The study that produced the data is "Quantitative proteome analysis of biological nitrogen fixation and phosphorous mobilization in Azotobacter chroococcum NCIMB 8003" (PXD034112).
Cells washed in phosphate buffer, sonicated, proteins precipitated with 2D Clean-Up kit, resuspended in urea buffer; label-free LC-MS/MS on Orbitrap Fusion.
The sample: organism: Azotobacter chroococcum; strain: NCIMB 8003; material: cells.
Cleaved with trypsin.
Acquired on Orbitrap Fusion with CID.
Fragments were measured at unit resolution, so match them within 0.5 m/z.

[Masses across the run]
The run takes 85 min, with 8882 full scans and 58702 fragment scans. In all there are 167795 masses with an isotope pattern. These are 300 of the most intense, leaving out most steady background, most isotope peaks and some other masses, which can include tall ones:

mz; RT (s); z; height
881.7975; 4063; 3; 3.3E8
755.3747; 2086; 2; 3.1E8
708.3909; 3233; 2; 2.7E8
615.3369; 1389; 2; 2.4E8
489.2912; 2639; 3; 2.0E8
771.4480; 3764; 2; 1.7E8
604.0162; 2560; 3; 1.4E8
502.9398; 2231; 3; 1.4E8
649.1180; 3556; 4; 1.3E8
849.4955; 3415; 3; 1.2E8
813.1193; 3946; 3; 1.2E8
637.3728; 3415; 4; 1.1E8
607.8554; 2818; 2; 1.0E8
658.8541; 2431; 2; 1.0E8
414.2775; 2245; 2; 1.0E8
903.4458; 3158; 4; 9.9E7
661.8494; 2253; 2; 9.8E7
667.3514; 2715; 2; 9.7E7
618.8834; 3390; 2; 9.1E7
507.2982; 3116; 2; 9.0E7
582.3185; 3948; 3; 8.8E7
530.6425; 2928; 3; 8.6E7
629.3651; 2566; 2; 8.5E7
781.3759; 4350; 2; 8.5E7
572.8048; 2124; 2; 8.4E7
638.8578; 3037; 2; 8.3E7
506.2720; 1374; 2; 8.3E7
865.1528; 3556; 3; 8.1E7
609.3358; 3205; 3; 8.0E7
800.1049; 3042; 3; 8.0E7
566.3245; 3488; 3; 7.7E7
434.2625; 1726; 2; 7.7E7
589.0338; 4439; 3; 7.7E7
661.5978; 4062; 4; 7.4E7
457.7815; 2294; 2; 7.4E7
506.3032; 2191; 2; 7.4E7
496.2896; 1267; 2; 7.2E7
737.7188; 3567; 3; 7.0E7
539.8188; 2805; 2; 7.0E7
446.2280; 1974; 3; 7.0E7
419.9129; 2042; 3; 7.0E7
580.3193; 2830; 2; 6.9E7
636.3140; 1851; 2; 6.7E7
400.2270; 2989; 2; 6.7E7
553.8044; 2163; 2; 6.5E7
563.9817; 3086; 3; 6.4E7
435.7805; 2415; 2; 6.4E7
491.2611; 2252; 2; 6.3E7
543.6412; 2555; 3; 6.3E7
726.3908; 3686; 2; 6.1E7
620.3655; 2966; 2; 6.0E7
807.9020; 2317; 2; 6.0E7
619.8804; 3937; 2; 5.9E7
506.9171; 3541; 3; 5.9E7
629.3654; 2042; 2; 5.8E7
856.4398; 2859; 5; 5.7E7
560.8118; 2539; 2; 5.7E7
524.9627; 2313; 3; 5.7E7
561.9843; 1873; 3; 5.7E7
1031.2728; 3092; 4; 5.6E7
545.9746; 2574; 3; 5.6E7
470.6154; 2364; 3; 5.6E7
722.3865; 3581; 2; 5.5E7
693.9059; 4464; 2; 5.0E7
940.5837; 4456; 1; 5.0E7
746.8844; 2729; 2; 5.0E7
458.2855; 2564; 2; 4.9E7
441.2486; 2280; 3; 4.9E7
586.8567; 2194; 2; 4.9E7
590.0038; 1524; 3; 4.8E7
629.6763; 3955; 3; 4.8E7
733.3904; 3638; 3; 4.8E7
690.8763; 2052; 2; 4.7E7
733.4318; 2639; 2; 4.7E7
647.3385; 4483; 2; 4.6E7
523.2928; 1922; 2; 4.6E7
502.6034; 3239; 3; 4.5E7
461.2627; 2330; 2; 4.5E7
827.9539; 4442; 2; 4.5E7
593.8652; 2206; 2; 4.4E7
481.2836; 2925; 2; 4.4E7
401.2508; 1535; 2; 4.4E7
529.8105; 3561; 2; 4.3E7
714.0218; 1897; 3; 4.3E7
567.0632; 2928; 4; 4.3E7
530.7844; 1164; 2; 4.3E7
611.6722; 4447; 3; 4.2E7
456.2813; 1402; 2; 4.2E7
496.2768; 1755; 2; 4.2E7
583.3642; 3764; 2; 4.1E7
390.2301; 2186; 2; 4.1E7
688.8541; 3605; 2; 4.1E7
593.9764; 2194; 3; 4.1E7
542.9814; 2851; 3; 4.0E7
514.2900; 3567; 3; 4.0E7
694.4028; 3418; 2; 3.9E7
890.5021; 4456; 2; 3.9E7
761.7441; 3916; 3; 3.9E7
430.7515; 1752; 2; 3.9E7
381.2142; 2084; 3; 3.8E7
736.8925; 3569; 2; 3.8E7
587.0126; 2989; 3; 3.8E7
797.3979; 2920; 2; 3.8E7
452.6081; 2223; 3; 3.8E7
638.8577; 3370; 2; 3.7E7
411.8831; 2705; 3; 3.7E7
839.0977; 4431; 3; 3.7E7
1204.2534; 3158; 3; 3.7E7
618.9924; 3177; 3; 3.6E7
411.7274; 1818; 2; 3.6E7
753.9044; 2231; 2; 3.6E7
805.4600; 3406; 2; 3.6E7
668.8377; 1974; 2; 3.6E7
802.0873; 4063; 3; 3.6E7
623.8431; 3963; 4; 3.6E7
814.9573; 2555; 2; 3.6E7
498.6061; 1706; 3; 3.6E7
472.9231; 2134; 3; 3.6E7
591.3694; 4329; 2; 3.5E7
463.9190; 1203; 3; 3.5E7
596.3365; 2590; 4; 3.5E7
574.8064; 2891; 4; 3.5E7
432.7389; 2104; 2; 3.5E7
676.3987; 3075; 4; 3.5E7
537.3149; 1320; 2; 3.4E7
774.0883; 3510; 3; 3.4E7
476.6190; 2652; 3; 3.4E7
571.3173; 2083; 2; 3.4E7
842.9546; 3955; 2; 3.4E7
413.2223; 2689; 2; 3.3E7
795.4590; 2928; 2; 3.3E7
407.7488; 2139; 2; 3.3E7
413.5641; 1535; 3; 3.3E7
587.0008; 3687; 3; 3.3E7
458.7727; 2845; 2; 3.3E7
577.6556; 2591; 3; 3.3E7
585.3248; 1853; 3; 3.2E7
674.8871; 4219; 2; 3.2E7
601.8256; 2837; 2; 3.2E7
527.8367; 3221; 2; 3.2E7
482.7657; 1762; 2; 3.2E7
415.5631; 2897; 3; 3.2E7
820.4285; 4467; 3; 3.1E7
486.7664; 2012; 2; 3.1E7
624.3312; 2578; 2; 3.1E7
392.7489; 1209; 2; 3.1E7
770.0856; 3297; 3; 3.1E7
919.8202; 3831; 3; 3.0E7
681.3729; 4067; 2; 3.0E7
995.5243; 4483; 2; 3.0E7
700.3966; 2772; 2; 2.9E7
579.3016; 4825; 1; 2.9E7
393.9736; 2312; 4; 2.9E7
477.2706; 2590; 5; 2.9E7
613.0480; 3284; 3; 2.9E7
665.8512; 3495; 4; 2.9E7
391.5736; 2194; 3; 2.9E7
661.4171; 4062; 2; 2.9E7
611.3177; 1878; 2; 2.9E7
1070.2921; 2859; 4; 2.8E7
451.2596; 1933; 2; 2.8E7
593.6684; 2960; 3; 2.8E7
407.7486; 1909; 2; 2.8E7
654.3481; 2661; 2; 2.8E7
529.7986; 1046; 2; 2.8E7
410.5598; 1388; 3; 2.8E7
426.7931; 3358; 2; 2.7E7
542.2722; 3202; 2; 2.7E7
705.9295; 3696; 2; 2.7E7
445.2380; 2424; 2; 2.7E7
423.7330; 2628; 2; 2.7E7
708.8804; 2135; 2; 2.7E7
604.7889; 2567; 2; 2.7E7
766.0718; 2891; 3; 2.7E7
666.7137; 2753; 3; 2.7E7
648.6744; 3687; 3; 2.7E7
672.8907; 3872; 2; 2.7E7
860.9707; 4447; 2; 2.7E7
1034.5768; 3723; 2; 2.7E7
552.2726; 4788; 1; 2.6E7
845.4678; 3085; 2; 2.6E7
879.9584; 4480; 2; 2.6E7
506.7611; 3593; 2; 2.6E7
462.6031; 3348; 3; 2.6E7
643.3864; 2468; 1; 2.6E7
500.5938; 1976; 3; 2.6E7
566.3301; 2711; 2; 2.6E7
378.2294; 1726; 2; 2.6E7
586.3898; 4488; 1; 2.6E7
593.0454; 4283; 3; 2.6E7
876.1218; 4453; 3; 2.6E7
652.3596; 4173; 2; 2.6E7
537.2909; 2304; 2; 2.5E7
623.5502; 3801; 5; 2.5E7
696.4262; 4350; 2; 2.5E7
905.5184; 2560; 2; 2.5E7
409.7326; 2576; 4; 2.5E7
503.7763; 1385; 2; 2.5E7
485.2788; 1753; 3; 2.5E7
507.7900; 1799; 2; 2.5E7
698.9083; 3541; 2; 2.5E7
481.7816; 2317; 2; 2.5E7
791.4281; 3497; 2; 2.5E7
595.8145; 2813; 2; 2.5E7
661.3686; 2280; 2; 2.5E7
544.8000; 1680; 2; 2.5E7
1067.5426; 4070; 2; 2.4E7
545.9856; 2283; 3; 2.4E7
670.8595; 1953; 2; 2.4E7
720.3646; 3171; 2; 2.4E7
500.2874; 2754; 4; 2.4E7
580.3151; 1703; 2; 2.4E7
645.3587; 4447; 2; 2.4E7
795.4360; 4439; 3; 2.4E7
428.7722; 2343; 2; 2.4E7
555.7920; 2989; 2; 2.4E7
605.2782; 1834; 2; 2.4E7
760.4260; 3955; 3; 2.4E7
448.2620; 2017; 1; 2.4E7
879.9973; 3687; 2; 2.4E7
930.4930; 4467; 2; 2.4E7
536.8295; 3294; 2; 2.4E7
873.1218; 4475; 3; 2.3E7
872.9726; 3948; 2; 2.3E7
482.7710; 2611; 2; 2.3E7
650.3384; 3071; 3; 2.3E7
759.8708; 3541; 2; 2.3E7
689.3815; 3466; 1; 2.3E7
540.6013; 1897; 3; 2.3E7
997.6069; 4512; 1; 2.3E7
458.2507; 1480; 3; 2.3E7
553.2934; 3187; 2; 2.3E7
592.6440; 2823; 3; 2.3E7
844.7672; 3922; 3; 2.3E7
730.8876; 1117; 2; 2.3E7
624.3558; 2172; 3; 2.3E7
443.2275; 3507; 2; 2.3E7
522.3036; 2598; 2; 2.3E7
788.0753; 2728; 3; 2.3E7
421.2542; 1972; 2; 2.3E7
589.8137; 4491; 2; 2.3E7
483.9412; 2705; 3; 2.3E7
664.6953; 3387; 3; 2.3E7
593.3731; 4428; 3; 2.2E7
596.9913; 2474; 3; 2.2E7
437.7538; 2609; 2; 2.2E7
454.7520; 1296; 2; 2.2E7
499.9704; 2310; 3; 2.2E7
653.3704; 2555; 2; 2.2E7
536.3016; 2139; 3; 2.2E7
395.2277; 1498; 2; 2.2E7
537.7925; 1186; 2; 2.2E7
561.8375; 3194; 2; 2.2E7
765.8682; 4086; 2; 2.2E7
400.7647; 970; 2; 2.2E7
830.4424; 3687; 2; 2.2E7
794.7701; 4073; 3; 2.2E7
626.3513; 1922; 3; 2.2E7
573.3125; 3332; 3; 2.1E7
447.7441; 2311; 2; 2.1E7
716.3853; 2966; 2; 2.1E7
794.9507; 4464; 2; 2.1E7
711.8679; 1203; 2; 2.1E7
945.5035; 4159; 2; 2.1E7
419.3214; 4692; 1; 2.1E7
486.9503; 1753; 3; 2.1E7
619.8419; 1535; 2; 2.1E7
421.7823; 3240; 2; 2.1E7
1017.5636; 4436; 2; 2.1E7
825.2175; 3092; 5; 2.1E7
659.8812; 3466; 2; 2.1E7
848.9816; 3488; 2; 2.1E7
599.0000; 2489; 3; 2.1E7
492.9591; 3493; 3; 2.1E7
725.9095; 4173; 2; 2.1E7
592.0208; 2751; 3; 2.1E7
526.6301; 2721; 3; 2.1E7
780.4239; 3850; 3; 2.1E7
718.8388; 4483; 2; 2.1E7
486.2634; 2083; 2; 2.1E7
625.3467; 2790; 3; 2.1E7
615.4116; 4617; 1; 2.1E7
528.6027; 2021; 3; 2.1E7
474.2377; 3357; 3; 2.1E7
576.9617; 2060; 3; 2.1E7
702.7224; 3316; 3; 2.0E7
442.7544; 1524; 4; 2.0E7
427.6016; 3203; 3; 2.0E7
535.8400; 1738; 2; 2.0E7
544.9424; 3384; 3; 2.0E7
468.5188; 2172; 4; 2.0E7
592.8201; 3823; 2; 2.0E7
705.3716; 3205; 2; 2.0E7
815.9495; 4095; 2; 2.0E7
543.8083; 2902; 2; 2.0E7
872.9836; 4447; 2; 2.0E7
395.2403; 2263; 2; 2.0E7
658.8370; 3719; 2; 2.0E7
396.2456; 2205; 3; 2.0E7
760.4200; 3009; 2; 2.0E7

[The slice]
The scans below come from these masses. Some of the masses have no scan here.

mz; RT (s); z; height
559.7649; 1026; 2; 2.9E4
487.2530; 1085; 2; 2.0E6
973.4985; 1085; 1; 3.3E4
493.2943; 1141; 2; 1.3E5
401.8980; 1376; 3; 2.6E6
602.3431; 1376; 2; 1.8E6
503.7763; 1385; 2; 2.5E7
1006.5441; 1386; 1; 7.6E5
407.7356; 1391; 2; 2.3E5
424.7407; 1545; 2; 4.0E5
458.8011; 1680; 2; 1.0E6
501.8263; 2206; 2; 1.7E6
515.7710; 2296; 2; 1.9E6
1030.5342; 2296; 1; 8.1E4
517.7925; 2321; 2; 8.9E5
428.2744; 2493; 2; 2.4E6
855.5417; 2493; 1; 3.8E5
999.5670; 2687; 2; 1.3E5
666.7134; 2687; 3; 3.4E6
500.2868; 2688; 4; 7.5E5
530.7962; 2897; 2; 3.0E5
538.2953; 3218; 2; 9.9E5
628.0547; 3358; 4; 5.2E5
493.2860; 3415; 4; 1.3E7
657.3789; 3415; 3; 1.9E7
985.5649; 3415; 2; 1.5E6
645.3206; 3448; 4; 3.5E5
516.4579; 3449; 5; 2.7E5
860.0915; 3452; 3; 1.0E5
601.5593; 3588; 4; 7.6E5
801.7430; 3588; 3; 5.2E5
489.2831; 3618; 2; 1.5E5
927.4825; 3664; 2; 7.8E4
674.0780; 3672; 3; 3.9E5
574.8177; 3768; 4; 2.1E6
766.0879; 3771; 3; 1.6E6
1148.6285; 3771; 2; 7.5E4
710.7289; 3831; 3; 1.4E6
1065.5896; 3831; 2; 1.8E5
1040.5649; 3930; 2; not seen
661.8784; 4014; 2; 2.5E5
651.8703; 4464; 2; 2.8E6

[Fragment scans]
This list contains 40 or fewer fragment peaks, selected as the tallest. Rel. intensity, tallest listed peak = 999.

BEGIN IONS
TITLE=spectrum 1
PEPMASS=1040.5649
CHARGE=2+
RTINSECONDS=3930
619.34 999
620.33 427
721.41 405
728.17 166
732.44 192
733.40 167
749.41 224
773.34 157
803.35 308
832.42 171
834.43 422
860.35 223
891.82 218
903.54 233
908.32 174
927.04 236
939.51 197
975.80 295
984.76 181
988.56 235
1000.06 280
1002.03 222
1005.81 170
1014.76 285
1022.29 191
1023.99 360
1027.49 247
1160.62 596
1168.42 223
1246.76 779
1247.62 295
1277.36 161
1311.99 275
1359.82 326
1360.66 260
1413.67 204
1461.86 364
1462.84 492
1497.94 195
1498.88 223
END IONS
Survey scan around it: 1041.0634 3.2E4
Ranked matches:
- GELGNLHLSGNGQALPFSLR, 90%
Assignments: 619.34 [y5]; 620.33 [y5 13C]; 721.41 [b7]; 732.44 [y6]; 803.35 [y7]; 834.43 [b8]; 903.54 [b9-H2O]; 988.56 [y9]; 1246.76 [y12]; 1247.62 [y12 13C]; 1359.82 [y13]; 1360.66 [y13 13C]; 1461.86 [b15]

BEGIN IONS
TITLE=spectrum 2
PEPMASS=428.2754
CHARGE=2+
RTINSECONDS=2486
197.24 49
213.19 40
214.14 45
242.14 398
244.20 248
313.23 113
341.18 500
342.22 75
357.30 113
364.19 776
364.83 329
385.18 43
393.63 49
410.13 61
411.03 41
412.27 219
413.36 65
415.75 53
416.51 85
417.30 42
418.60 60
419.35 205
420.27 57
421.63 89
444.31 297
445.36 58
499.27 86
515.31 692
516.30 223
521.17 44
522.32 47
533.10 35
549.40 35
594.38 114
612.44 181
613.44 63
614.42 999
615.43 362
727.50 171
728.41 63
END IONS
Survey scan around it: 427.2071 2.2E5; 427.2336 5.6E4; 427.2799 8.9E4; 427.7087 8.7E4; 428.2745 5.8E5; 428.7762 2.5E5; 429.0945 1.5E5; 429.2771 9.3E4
Ranked matches:
- GAIVASLPK, 99%
Assignments: 214.14 [a3]; 242.14 [b3]; 244.20 [y2]; 313.23 [a4]; 341.18 [b4]; 357.30 [y3]; 364.19 [y7++]; 412.27 [b5]; 413.36 [b5 13C]; 419.35 [precursor-H2O++]; 444.31 [y4]; 445.36 [y4 13C]; 499.27 [b6]; 515.31 [y5]; 516.30 [y5 13C]; 594.38 [b7-H2O]; 612.44 [b7]; 613.44 [b7 13C]; 614.42 [y6]; 615.43 [y6 13C]; 727.50 [y7]; 728.41 [y7 13C]

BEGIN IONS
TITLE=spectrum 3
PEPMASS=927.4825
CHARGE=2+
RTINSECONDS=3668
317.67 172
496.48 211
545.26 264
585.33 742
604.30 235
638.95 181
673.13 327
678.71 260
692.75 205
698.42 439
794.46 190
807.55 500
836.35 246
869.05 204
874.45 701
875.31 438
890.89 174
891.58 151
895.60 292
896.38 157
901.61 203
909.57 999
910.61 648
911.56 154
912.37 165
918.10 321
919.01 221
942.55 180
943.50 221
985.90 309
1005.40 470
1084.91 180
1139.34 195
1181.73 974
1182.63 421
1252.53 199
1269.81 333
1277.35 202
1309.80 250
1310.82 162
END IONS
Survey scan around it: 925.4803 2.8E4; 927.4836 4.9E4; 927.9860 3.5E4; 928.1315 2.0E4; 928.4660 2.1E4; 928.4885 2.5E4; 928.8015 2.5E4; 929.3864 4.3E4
Ranked matches:
- C(+57.02)QAANGAPVTWLPNAVGK, 90%
Assignments: 545.26 [b5]; 585.33 [y6]; 673.13 [b7]; 698.42 [y7]; 918.10 [precursor-H2O++]; 1181.73 [y11]; 1182.63 [y11 13C]; 1252.53 [b12-NH3]; 1309.80 [y13]; 1310.82 [y13 13C]

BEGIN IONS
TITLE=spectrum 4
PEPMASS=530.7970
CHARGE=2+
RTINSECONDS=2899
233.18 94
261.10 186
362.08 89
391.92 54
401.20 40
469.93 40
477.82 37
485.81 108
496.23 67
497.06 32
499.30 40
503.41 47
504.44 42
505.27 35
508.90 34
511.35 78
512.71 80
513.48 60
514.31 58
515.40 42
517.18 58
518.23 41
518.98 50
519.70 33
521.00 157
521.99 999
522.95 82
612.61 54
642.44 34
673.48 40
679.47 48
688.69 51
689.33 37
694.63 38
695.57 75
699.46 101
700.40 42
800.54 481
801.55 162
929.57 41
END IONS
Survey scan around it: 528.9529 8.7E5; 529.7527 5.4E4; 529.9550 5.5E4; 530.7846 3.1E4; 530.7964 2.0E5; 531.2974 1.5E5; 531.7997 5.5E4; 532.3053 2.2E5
Ranked matches:
- METGLPTLAK, 65%
Assignments: 233.18 [a2]; 261.10 [b2]; 362.08 [b3]; 401.20 [b4-H2O]; 511.35 [y5-H2O]; 521.99 [precursor-H2O++]; 642.44 [y6]; 699.46 [y7]; 700.40 [y7 13C]; 800.54 [y8]; 801.55 [y8 13C]; 929.57 [y9]

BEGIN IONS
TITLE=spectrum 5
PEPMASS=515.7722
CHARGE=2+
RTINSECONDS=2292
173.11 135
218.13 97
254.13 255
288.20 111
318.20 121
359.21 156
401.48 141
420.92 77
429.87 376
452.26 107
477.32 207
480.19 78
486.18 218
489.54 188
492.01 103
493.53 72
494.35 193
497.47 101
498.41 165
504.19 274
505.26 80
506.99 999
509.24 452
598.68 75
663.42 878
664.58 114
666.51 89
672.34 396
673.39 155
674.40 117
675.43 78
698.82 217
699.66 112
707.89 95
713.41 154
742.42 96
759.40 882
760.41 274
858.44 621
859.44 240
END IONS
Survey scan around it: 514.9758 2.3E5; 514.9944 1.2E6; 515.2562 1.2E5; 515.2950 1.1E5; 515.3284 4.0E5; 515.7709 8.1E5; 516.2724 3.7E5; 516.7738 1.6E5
Ranked matches:
- ATVSYGSAFK, 99%
Assignments: 173.11 [b2]; 254.13 [b3-H2O]; 359.21 [b4]; 420.92 [y8-H2O++]; 429.87 [y8++]; 452.26 [y4]; 480.19 [y9++]; 504.19 [b5-H2O]; 505.26 [b5-H2O 13C]; 506.99 [precursor-H2O++]; 509.24 [y5]; 672.34 [y6]; 673.39 [y6 13C]; 759.40 [y7]; 760.41 [y7 13C]; 858.44 [y8]; 859.44 [y8 13C]

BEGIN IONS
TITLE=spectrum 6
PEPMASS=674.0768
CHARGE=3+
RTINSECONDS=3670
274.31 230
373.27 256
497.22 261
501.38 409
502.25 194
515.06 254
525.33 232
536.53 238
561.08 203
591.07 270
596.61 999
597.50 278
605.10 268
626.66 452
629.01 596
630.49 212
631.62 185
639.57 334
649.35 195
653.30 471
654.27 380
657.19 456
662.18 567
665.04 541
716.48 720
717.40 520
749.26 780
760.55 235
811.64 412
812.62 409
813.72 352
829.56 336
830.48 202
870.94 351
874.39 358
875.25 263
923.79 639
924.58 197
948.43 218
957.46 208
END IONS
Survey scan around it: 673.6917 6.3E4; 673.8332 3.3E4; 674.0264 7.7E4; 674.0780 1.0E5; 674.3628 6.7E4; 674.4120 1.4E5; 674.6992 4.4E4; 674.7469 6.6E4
Ranked matches:
- VLKALAPIDAAQLSQQVVR, 99%
Assignments: 274.31 [y2]; 373.27 [y3]; 497.22 [b10++]; 501.38 [y4]; 515.06 [y9++]; 525.33 [b5]; 596.61 [b12++]; 653.30 [b13++]; 716.48 [y6]; 760.55 [b15++]; 829.56 [y7]; 830.48 [y7 13C]; 874.39 [b17++]; 923.79 [b18++]; 957.46 [y8]

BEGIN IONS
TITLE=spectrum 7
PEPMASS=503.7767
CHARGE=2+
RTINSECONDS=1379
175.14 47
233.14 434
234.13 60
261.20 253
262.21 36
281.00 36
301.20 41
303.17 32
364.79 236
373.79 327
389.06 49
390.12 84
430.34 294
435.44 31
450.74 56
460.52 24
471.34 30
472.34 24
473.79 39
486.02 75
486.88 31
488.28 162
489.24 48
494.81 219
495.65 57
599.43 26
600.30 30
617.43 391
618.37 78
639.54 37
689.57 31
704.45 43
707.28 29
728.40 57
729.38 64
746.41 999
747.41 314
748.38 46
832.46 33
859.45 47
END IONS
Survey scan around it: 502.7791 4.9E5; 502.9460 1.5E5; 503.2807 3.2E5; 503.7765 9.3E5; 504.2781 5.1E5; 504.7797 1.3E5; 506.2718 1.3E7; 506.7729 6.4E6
Ranked matches:
- FLEENAKR, 98%
Assignments: 175.14 [y1]; 233.14 [a2]; 261.20 [b2]; 303.17 [y2]; 364.79 [y6-H2O++]; 373.79 [y6++]; 390.12 [b3]; 430.34 [y7++]; 471.34 [y4-NH3]; 488.28 [y4]; 489.24 [y4 13C]; 494.81 [precursor-H2O++]; 599.43 [y5-H2O]; 600.30 [y5-NH3]; 617.43 [y5]; 618.37 [y5 13C]; 704.45 [b6]; 728.40 [y6-H2O]; 729.38 [y6-NH3]; 746.41 [y6]; 747.41 [y6 13C]; 832.46 [b7]; 859.45 [y7]

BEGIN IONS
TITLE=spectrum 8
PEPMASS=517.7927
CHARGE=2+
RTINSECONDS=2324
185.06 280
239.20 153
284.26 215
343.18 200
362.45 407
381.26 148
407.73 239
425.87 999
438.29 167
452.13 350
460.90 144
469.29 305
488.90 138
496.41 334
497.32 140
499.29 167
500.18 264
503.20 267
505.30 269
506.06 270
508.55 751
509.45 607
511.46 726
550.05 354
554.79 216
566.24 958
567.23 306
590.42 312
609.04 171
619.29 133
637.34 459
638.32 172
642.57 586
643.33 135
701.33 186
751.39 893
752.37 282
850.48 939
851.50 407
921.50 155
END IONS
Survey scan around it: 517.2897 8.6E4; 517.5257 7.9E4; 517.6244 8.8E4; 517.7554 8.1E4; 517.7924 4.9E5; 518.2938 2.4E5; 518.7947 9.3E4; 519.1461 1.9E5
Ranked matches:
- LAVNAGAGSFK, 99%
Assignments: 185.06 [b2]; 284.26 [b3]; 381.26 [y3 or b4-NH3]; 425.87 [y9++]; 438.29 [y4]; 469.29 [b5]; 508.55 [precursor-H2O++]; 566.24 [y6]; 567.23 [y6 13C]; 619.29 [y7-H2O]; 637.34 [y7]; 638.32 [y7 13C]; 751.39 [y8]; 752.37 [y8 13C]; 850.48 [y9]; 851.50 [y9 13C]; 921.50 [y10]

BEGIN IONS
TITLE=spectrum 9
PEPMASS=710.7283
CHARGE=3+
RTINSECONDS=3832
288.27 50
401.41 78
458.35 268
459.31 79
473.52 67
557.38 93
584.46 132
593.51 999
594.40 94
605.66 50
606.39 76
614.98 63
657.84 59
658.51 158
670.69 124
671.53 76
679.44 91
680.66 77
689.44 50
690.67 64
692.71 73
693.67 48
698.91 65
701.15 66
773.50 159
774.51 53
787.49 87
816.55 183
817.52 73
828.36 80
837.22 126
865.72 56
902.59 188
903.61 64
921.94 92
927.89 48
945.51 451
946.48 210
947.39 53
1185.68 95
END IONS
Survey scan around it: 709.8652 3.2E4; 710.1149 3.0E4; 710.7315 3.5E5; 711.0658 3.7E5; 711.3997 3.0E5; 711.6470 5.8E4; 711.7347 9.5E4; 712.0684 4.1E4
Ranked matches:
- FQKVDVVEPSVEDTVGILR, 99%
Assignments: 288.27 [y2]; 401.41 [y3]; 458.35 [y4]; 459.31 [y4 13C]; 473.52 [b8++]; 557.38 [y5]; 584.46 [y11-H2O++]; 593.51 [y11++]; 614.98 [b11++]; 657.84 [y12++]; 658.51 [y6]; 670.69 [b12-H2O++]; 679.44 [b12++]; 689.44 [a6]; 773.50 [y7]; 774.51 [y7 13C]; 787.49 [b14++]; 816.55 [b7]; 817.52 [b7 13C]; 837.22 [b15++]; 865.72 [b16++]; 902.59 [y8]; 903.61 [y8 13C]; 921.94 [b17++]; 945.51 [b8]; 946.48 [b8 13C]; 1185.68 [y11]

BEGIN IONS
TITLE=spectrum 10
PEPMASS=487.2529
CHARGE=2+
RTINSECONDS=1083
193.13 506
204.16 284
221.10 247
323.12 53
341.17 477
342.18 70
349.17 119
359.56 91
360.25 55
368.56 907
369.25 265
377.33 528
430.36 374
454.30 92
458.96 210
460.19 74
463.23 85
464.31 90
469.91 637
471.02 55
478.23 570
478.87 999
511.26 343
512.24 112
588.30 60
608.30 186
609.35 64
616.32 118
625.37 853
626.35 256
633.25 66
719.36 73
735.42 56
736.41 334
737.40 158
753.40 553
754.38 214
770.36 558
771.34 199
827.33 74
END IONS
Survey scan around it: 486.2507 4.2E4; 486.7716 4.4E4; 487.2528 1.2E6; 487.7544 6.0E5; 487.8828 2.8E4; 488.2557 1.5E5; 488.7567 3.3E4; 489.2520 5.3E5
Ranked matches:
- GYQNGIHGK, 99%
Assignments: 193.13 [a2]; 204.16 [y2]; 221.10 [b2]; 323.12 [y3-H2O]; 341.17 [y3]; 349.17 [b3]; 377.33 [y7++]; 454.30 [y4]; 458.96 [y8++]; 463.23 [b4]; 478.23 [precursor-H2O++]; 511.26 [y5]; 512.24 [y5 13C]; 608.30 [y6-NH3]; 609.35 [y6-NH3 13C]; 616.32 [b6-NH3]; 625.37 [y6]; 626.35 [y6 13C]; 633.25 [b6]; 735.42 [y7-H2O]; 753.40 [y7]; 754.38 [y7 13C]; 770.36 [b7]; 771.34 [b7 13C]; 827.33 [b8]

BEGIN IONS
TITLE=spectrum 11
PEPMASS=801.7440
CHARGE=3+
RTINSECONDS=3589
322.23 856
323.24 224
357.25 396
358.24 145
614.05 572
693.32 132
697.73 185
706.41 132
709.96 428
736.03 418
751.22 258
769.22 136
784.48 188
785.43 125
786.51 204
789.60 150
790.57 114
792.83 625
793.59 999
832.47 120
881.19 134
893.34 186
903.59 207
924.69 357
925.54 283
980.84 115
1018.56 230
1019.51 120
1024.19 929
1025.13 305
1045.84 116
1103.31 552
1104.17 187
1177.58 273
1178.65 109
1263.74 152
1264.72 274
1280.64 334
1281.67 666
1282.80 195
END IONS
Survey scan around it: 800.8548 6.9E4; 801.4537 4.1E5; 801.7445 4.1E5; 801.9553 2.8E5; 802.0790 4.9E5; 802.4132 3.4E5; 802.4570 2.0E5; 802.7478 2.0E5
Ranked matches:
- VVDLESGKFSDAHDANVFDPLK, 90%
Assignments: 322.23 [b6++]; 357.25 [y3]; 614.05 [y11++]; 693.32 [b13++]; 697.73 [y19+++]; 736.03 [y20+++]; 751.22 [b14++]; 786.51 [b15++]; 832.47 [y7]; 881.19 [y16++]; 893.34 [b17++]; 903.59 [y8]; 924.69 [y17++]; 1018.56 [y9]; 1019.51 [y9 13C]; 1024.19 [b19++]; 1045.84 [y19++]; 1103.31 [y20++]; 1177.58 [b11]; 1178.65 [b11 13C]

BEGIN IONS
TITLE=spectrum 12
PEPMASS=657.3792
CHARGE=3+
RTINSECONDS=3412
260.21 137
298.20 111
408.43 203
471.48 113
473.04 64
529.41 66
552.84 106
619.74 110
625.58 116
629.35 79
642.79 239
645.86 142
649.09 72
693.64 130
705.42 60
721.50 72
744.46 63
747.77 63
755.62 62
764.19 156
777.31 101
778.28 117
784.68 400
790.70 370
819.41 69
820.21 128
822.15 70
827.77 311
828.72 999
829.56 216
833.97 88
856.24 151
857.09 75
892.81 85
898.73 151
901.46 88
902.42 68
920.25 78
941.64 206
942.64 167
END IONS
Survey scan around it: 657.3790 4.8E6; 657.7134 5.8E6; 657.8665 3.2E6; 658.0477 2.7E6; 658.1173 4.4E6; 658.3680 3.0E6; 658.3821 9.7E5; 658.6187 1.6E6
Ranked matches:
- WKEGEGTLKPSLDLVGKI, 99%
Assignments: 260.21 [y2]; 298.20 [b2-NH3]; 471.48 [y9++]; 529.41 [y5]; 552.84 [y16+++]; 642.79 [y12++]; 721.50 [b13++]; 764.19 [y15++]; 778.28 [b14++]; 827.77 [b15++]; 828.72 [y16++]; 856.24 [b16++]; 892.81 [y17++]; 901.46 [b8]; 920.25 [b17++]; 941.64 [y9]

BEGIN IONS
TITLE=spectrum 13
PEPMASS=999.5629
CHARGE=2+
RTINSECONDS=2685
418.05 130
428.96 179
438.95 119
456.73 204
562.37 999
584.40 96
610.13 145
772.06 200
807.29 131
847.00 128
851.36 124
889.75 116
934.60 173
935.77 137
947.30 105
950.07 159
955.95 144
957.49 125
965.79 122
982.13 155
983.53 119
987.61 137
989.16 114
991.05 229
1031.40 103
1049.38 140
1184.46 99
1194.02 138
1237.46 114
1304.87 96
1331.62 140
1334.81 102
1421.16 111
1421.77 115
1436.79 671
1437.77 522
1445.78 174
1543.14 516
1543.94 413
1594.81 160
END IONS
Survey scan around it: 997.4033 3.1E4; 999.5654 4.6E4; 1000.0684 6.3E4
Ranked matches:
- RVAEPLITLAKEDSVSNR, 90%
Assignments: 562.37 [y5]; 772.06 [y14++]; 934.60 [y8]; 987.61 [y9-H2O]; 1304.87 [b12-NH3]; 1436.79 [b13]; 1437.77 [b13 13C]; 1445.78 [y13]; 1543.14 [y14]; 1543.94 [y14 13C]

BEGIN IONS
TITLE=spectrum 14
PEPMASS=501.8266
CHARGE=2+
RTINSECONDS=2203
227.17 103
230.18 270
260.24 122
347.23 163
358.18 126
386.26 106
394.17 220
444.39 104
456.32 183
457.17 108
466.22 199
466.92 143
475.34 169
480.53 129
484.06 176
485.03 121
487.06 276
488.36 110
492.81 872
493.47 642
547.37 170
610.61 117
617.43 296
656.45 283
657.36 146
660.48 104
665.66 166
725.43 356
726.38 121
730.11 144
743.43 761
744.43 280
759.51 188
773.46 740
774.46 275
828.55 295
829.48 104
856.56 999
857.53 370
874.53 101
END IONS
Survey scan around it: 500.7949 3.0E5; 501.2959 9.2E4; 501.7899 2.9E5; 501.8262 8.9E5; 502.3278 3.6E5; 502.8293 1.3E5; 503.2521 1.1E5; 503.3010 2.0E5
Ranked matches:
- SRVISLSIK, 99%
Assignments: 227.17 [b2-NH3]; 260.24 [y2]; 347.23 [y3]; 456.32 [b4]; 492.81 [precursor-H2O++]; 547.37 [y5]; 656.45 [b6]; 657.36 [b6 13C]; 660.48 [y6]; 725.43 [b7-H2O]; 726.38 [b7-H2O 13C]; 743.43 [b7]; 744.43 [b7 13C]; 759.51 [y7]; 828.55 [a8]; 856.56 [b8]; 857.53 [b8 13C]

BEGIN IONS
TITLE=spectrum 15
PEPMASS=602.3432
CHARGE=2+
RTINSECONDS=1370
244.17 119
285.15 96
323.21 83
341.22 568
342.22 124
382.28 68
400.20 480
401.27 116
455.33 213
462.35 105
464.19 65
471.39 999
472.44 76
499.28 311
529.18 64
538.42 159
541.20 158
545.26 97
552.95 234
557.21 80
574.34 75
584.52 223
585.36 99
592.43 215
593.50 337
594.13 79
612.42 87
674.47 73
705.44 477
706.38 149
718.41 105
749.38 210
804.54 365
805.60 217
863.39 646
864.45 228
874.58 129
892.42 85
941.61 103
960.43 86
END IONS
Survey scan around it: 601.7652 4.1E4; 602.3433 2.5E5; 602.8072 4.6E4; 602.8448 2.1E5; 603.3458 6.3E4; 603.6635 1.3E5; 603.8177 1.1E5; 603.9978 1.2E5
Ranked matches:
- VYHVLHNPPK, 99%
Assignments: 244.17 [y2]; 323.21 [y3-H2O]; 341.22 [y3]; 382.28 [b3-H2O]; 400.20 [b3]; 401.27 [b3 13C]; 455.33 [y4]; 471.39 [y8++]; 499.28 [b4]; 552.95 [y9++]; 574.34 [y5-H2O]; 592.43 [y5]; 593.50 [precursor-H2O++]; 594.13 [precursor-NH3++]; 612.42 [b5]; 705.44 [y6]; 706.38 [y6 13C]; 749.38 [b6]; 804.54 [y7]; 805.60 [y7 13C]; 863.39 [b7]; 864.45 [b7 13C]; 941.61 [y8]; 960.43 [b8]

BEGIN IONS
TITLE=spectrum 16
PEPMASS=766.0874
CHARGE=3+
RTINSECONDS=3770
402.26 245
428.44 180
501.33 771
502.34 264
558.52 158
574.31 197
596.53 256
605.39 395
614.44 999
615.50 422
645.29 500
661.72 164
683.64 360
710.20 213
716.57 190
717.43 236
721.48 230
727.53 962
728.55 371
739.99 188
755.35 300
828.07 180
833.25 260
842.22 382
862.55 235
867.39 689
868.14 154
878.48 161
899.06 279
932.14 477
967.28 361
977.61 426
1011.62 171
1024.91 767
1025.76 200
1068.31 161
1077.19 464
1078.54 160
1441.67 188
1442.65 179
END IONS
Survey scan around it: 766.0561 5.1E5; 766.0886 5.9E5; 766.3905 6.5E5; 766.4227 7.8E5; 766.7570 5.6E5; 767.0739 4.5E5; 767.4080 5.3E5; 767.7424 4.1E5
Ranked matches:
- FTDAEGEKSLTFDKLIVAVGR, 99%
Assignments: 402.26 [y4]; 428.44 [y8++]; 501.33 [y5]; 502.34 [y5 13C]; 596.53 [y6-H2O]; 614.44 [y6]; 615.50 [y6 13C]; 645.29 [y18+++]; 683.64 [y19+++]; 710.20 [y13++]; 717.43 [y20+++]; 721.48 [b13++]; 727.53 [y7]; 728.55 [y7 13C]; 842.22 [b15++]; 867.39 [y16++]; 878.48 [b8]; 967.28 [y18++]; 1024.91 [y19++]; 1078.54 [b10]; 1441.67 [b13]; 1442.65 [b13 13C]

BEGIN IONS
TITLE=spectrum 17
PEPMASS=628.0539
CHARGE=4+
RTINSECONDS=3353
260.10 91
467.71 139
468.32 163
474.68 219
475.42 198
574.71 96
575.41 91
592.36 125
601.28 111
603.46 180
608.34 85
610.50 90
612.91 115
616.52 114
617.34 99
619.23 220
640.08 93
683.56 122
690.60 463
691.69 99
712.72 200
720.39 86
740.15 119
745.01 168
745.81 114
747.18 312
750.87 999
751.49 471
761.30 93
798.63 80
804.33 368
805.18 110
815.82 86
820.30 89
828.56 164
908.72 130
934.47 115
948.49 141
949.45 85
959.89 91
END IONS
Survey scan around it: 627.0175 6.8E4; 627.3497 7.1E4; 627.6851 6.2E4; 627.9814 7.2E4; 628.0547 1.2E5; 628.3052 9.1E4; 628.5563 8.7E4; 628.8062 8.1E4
Ranked matches:
- VC(+57.02)DSMTC(+57.02)YIGGHEDVLGAIRQK, 95%
Assignments: 260.10 [b2]; 683.56 [y18+++]; 690.60 [y13++]; 747.18 [y14++]; 750.87 [y20+++]; 798.63 [y21-NH3+++]; 804.33 [y21+++ or b14-H2O++]; 828.56 [y15++]; 908.72 [y16++]

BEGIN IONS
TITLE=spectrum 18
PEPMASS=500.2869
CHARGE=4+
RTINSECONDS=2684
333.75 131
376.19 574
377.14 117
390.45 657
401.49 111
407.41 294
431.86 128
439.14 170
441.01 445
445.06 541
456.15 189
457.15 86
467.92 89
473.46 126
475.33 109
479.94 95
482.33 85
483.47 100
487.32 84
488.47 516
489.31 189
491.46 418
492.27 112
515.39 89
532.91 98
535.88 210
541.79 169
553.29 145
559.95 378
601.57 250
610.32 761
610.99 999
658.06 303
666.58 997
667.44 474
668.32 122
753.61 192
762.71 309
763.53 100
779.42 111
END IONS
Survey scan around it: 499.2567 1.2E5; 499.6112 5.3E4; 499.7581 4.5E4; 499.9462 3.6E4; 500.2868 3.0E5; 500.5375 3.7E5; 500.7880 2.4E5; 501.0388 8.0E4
Ranked matches:
- RVAEPLITLAKEDSVSNR, 99%
Assignments: 333.75 [b6++]; 376.19 [y3]; 377.14 [y3 13C]; 390.45 [b7++]; 407.41 [y11+++]; 441.01 [b8++]; 445.06 [y12+++]; 456.15 [b4]; 467.92 [y8++]; 475.33 [y4]; 532.91 [b10++]; 553.29 [b5]; 559.95 [y10++]; 610.32 [y11++]; 666.58 [b6 or y12++]; 753.61 [b14-H2O++]; 762.71 [b14++]; 779.42 [b7]

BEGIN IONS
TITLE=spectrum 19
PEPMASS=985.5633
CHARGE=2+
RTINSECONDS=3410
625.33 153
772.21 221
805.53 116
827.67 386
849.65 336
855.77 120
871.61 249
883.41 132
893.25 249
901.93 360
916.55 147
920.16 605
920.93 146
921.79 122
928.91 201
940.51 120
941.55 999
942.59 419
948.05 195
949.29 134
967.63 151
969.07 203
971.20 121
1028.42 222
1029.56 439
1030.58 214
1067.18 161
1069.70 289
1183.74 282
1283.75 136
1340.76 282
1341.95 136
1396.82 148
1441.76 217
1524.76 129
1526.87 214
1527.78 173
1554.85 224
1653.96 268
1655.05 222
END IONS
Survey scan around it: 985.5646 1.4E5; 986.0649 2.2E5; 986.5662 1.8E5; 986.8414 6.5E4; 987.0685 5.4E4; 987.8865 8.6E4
The same neutral mass as scan 12, at another charge and at about the same time. Shared peaks include scan 12's b15++, b17++ and y9.
Ranked matches:
- WKEGEGTLKPSLDLVGKI, 99%
Assignments: 827.67 [b15++]; 883.41 [b8-H2O]; 920.16 [b17++]; 941.55 [y9]; 942.59 [y9 13C]; 1029.56 [b9]; 1030.58 [b9 13C]; 1069.70 [y10]; 1283.75 [y12]; 1340.76 [y13]; 1341.95 [y13 13C]; 1441.76 [b13]; 1526.87 [y15]; 1527.78 [y15 13C]; 1554.85 [b14]; 1653.96 [b15]; 1655.05 [b15 13C]

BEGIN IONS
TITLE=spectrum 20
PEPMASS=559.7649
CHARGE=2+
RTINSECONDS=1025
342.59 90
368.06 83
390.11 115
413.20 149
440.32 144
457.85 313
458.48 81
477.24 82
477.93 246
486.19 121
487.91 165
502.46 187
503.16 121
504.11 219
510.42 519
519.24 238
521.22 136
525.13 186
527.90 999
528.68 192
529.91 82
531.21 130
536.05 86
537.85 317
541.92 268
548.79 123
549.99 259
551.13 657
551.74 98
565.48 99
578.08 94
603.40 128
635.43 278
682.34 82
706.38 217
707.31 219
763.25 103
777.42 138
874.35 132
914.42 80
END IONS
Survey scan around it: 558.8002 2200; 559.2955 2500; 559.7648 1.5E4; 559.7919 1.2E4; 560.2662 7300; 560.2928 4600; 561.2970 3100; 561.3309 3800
Ranked matches:
- GM(+15.99)HAAGMAATGK, 99%
Assignments: 413.20 [b4]; 457.85 [y10++]; 551.13 [precursor-H2O++]; 635.43 [y7]; 706.38 [y8]; 777.42 [y9]; 914.42 [y10]

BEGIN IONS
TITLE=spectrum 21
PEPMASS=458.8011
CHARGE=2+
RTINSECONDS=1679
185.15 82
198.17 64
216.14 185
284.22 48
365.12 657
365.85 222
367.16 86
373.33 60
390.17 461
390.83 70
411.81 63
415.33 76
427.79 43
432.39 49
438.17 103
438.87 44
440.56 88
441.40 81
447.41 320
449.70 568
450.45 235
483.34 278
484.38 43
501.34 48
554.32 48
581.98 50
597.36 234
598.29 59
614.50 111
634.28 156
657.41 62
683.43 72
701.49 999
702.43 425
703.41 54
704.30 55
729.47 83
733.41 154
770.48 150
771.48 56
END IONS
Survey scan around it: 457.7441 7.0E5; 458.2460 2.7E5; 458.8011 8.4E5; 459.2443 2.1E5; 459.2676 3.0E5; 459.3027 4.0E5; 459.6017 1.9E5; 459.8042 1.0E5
Ranked matches:
- SKSLQLIK, 50%
- SKSIQLIK, 50%
Assignments (best match): 198.17 [b2-H2O]; 216.14 [b2]; 373.33 [y3]; 415.33 [y7++]; 449.70 [precursor-H2O++]; 483.34 [y4-H2O]; 501.34 [y4]; 597.36 [y5-NH3]; 598.29 [y5-NH3 13C]; 614.50 [y5]; 657.41 [b6]; 683.43 [y6-H2O]; 701.49 [y6]; 702.43 [y6 13C]; 770.48 [b7]; 771.48 [b7 13C]

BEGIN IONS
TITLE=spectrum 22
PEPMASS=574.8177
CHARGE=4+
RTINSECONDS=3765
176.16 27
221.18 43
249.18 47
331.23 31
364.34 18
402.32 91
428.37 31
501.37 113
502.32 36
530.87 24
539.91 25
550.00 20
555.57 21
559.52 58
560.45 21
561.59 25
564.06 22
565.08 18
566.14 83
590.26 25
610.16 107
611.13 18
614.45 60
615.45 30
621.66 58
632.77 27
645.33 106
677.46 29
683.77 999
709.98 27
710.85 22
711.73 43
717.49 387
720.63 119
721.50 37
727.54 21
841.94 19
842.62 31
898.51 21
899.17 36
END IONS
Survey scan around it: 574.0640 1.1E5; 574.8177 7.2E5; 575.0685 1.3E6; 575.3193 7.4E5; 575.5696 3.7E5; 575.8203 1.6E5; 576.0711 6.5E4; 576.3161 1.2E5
The same neutral mass as scan 16, at another charge and at about the same time. Shared peaks include that scan's y5, y6, y7, y8++, y13++, y18+++, y19+++ and y20+++.
Ranked matches:
- FTDAEGEKSLTFDKLIVAVGR, 99%
Assignments: 221.18 [a2]; 249.18 [b2]; 331.23 [y3]; 402.32 [y4]; 428.37 [y8++]; 501.37 [y5]; 502.32 [y5 13C]; 539.91 [b10++]; 590.26 [b11++]; 610.16 [y11++]; 614.45 [y6]; 615.45 [y6 13C]; 645.33 [y18+++]; 683.77 [y19+++]; 709.98 [y13++]; 717.49 [y20+++]; 727.54 [y7]; 898.51 [b16++]

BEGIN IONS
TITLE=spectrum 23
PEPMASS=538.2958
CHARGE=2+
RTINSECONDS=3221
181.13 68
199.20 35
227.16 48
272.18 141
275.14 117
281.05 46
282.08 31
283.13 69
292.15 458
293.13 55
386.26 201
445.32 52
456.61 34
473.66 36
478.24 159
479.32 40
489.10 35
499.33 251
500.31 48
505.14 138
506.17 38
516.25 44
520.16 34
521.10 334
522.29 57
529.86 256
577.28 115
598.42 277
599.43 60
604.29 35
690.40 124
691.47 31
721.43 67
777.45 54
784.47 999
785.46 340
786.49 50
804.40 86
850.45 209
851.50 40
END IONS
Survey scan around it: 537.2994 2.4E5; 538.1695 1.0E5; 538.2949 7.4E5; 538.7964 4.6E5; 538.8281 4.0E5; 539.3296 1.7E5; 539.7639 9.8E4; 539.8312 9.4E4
Ranked matches:
- YQWVLNPR, 99%
Assignments: 272.18 [y2]; 275.14 [b2-NH3]; 292.15 [b2]; 386.26 [y3]; 478.24 [b3]; 479.32 [b3 13C]; 499.33 [y4]; 500.31 [y4 13C]; 577.28 [b4]; 598.42 [y5]; 599.43 [y5 13C]; 690.40 [b5]; 691.47 [b5 13C]; 784.47 [y6]; 785.46 [y6 13C]; 804.40 [b6]

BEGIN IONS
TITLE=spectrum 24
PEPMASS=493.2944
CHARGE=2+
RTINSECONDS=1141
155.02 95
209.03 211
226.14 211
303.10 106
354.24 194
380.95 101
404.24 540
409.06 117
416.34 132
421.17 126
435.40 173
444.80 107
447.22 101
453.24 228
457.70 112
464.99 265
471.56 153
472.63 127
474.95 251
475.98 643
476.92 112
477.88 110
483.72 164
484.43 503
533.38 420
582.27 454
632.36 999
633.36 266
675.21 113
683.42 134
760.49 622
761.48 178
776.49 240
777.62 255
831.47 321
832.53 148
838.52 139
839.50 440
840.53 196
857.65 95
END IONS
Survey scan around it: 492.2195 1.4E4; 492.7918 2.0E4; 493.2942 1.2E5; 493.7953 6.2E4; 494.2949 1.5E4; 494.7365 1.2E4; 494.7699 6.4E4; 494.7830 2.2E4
Ranked matches:
- GPAKVETGVK, 99%
Assignments: 155.02 [b2]; 226.14 [b3]; 303.10 [y3]; 354.24 [b4]; 380.95 [y7++]; 404.24 [y4]; 416.34 [y8++]; 453.24 [b5]; 464.99 [y9++]; 484.43 [precursor-H2O++]; 533.38 [y5]; 582.27 [b6]; 632.36 [y6]; 633.36 [y6 13C]; 683.42 [b7]; 760.49 [y7]; 761.48 [y7 13C]; 831.47 [y8]; 832.53 [y8 13C]; 839.50 [b9]; 840.53 [b9 13C]

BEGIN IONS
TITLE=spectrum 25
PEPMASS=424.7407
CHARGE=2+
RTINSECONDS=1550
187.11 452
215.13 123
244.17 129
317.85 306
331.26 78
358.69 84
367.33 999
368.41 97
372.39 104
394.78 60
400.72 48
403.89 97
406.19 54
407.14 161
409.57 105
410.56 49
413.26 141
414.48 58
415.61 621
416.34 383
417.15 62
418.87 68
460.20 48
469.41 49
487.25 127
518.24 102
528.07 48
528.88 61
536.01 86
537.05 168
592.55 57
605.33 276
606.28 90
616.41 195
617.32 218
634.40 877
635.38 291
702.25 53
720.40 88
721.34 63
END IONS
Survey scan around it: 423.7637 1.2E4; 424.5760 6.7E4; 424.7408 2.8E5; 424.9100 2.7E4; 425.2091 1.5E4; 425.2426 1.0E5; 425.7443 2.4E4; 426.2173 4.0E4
Ranked matches:
- DVFRSPK, 99%
Assignments: 187.11 [a2]; 215.13 [b2]; 244.17 [y2]; 317.85 [y5++]; 331.26 [y3]; 367.33 [y6++]; 415.61 [precursor-H2O++]; 469.41 [y4-H2O]; 487.25 [y4]; 518.24 [b4]; 605.33 [b5]; 606.28 [b5 13C]; 616.41 [y5-H2O]; 617.32 [y5-NH3]; 634.40 [y5]; 635.38 [y5 13C]; 702.25 [b6]

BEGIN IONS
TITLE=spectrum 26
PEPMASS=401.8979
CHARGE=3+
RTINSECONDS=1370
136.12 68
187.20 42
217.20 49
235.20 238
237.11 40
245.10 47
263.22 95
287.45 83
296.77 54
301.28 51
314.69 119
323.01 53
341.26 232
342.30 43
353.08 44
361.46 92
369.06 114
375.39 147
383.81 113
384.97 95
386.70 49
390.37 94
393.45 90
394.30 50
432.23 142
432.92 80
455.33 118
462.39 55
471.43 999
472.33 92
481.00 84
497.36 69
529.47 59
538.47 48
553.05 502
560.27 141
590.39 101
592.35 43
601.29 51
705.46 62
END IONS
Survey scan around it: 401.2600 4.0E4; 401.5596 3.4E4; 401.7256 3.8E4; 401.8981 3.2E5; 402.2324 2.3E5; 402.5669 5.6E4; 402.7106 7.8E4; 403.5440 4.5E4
The same neutral mass as scan 15, in a different charge state and at about the same time. Recurring here: scan 15's y3, y4, y5, y6, y8++ and y9++.
Ranked matches:
- VYHVLHNPPK, 99%
Assignments: 136.12 [Imm-Y]; 235.20 [a2]; 245.10 [b2-H2O]; 263.22 [b2]; 296.77 [y5++]; 314.69 [y8+++]; 341.26 [y3]; 369.06 [y9+++]; 375.39 [b6++]; 432.23 [b7++]; 455.33 [y4]; 471.43 [y8++]; 481.00 [b8++]; 529.47 [b9++]; 553.05 [y9++]; 592.35 [y5]; 705.46 [y6]

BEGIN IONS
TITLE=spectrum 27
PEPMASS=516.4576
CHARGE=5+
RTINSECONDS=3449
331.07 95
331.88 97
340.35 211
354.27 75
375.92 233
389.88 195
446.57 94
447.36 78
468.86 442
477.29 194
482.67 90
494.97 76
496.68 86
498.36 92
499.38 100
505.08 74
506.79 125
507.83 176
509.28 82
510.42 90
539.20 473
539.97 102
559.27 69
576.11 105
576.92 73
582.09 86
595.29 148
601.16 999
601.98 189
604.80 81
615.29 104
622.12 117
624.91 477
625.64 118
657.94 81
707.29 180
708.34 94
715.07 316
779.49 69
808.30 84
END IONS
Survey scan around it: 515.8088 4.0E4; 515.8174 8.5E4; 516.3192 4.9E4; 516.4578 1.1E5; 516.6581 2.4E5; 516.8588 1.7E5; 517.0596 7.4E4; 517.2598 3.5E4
Ranked matches:
- YGHYSVAGESVWDHPFLWGSKR, 99%
Assignments: 354.27 [b6++]; 389.88 [b7++]; 482.67 [b9++]; 539.20 [y13+++]; 576.11 [b11++ or y14-H2O+++]; 601.16 [y15+++]; 615.29 [y5-H2O]; 624.91 [y16+++]; 657.94 [y17+++]; 707.29 [b6]; 708.34 [b6 13C]; 715.07 [y11++]; 808.30 [y13++]

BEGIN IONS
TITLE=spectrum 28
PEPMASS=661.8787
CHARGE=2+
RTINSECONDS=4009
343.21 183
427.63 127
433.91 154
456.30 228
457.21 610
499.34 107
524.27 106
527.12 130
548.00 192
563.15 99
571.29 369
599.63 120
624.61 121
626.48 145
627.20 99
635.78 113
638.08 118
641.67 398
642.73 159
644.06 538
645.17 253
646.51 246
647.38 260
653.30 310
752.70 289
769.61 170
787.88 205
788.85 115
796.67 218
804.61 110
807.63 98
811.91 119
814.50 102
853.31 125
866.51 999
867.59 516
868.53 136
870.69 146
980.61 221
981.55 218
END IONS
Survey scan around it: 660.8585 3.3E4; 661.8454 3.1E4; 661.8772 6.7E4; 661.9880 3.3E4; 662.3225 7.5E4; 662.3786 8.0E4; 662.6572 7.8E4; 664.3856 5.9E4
Ranked matches:
- IDLDPVVDIPAR, 99%
Assignments: 343.21 [y3]; 433.91 [y8++]; 456.30 [y4]; 457.21 [b4]; 548.00 [y10++]; 571.29 [y5]; 769.61 [y7]; 866.51 [y8]; 867.59 [y8 13C]; 980.61 [b9]; 981.55 [y9]

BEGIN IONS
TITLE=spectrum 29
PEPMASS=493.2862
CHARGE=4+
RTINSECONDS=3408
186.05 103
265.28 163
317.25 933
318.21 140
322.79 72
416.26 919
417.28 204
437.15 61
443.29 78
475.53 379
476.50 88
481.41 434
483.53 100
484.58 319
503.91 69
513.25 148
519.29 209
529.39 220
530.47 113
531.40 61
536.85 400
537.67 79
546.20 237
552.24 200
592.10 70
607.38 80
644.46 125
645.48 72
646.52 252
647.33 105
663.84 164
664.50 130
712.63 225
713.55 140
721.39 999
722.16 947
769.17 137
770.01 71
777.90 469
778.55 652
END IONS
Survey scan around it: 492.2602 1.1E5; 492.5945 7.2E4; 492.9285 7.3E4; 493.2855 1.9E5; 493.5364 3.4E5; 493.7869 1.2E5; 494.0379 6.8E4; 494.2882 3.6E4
The same neutral mass as scan 12, at another charge and at about the same time. Shared peaks include that scan's b13++, b14++ and y5.
Ranked matches:
- WKEGEGTLKPSLDLVGKI, 90%
Assignments: 265.28 [y5++]; 317.25 [y3]; 322.79 [y6++]; 416.26 [y4]; 417.28 [y4 13C]; 481.41 [b13+++]; 519.29 [b14+++]; 529.39 [y5]; 552.24 [b15+++]; 592.10 [y11++]; 607.38 [b11++]; 644.46 [y6]; 663.84 [b12++]; 712.63 [b13-H2O++]; 721.39 [b13++]; 769.17 [b14-H2O++]; 777.90 [b14++]

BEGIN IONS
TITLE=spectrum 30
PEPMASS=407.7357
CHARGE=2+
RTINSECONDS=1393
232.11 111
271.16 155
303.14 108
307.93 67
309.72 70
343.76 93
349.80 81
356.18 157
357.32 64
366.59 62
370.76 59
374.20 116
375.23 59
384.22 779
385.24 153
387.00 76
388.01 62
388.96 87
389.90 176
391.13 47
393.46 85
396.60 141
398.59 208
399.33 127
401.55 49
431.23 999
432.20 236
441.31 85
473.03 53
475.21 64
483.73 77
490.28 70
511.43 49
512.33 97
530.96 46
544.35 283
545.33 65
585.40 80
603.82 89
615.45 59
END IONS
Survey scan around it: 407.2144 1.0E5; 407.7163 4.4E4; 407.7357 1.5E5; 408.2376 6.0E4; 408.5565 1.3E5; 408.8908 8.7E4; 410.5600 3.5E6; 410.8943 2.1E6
Ranked matches:
- AGAALGAAGR, 99%
Assignments: 232.11 [y2]; 271.16 [b4]; 303.14 [y3]; 343.76 [y8++]; 356.18 [y4-H2O]; 374.20 [y4]; 384.22 [b5]; 385.24 [b5 13C]; 398.59 [precursor-H2O++]; 431.23 [y5]; 432.20 [y5 13C]; 441.31 [b6]; 512.33 [b7]; 544.35 [y6]; 545.33 [y6 13C]; 615.45 [y7]

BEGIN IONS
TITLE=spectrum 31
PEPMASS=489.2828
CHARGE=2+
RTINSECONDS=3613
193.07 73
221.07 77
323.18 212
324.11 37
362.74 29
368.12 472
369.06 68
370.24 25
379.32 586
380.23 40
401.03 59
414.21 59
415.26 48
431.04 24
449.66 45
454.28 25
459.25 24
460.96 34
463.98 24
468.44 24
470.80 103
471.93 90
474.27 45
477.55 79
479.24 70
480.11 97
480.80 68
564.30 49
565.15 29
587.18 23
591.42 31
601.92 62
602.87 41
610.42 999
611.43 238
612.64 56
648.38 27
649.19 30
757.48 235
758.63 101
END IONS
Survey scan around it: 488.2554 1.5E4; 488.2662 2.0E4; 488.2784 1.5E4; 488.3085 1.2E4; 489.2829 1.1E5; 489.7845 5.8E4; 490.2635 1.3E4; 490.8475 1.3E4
Ranked matches:
- GYFPVPGLK, 95%
Assignments: 193.07 [a2]; 221.07 [b2]; 368.12 [b3]; 369.06 [b3 13C]; 379.32 [y7++]; 414.21 [y4]; 480.11 [precursor-H2O++]; 564.30 [b5]; 610.42 [y6]; 611.43 [y6 13C]; 757.48 [y7]; 758.63 [y7 13C]

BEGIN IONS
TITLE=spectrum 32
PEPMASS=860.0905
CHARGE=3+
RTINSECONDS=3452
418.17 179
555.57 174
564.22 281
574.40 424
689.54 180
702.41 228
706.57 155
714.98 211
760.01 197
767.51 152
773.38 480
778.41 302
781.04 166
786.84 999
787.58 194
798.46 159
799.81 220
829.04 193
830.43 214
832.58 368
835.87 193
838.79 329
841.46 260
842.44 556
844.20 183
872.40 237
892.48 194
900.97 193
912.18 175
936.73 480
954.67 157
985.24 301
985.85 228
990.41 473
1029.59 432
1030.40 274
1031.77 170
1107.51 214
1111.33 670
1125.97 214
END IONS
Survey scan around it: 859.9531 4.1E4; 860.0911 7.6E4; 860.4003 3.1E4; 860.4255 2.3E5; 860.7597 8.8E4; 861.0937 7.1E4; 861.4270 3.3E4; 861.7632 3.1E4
Ranked matches:
- YGHYSVAGESVWDHPFLWGSKR, 90%
Assignments: 418.17 [b8++]; 714.98 [y11++]; 778.41 [b7]; 786.84 [y20+++]; 872.40 [y14++]; 900.97 [y15++]; 936.73 [y16++]; 985.85 [y17++]; 990.41 [y8]; 1029.59 [y18++]; 1111.33 [y19++]

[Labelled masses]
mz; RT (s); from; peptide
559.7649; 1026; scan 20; GM(+15.99)HAAGMAATGK
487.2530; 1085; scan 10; GYQNGIHGK
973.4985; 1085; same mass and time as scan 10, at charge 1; GYQNGIHGK
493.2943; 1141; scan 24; GPAKVETGVK
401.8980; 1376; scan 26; VYHVLHNPPK
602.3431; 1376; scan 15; VYHVLHNPPK
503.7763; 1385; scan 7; FLEENAKR
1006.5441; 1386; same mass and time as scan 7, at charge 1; FLEENAKR
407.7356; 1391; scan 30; AGAALGAAGR
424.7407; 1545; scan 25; DVFRSPK
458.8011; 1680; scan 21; SKSLQLIK (I or L uncertain)
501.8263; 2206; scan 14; SRVISLSIK
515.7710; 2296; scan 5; ATVSYGSAFK
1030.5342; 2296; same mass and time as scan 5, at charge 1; ATVSYGSAFK
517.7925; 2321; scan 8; LAVNAGAGSFK
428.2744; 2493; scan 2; GAIVASLPK
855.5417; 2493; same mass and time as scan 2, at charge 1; GAIVASLPK
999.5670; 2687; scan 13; RVAEPLITLAKEDSVSNR
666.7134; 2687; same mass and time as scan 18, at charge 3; RVAEPLITLAKEDSVSNR
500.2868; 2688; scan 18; RVAEPLITLAKEDSVSNR
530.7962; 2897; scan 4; METGLPTLAK (uncertain)
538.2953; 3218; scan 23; YQWVLNPR
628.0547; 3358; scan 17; VC(+57.02)DSMTC(+57.02)YIGGHEDVLGAIRQK
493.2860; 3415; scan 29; WKEGEGTLKPSLDLVGKI
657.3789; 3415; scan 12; WKEGEGTLKPSLDLVGKI
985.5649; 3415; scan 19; WKEGEGTLKPSLDLVGKI
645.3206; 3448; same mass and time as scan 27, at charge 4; YGHYSVAGESVWDHPFLWGSKR
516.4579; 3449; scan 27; YGHYSVAGESVWDHPFLWGSKR
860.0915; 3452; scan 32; YGHYSVAGESVWDHPFLWGSKR
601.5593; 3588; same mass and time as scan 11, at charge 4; VVDLESGKFSDAHDANVFDPLK
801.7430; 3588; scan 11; VVDLESGKFSDAHDANVFDPLK
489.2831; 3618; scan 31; GYFPVPGLK
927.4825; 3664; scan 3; C(+57.02)QAANGAPVTWLPNAVGK
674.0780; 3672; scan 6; VLKALAPIDAAQLSQQVVR
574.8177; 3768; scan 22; FTDAEGEKSLTFDKLIVAVGR
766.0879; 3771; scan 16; FTDAEGEKSLTFDKLIVAVGR
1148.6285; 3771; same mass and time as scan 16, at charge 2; FTDAEGEKSLTFDKLIVAVGR
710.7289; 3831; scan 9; FQKVDVVEPSVEDTVGILR
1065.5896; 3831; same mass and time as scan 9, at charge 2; FQKVDVVEPSVEDTVGILR
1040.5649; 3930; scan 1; GELGNLHLSGNGQALPFSLR
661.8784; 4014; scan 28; IDLDPVVDIPAR
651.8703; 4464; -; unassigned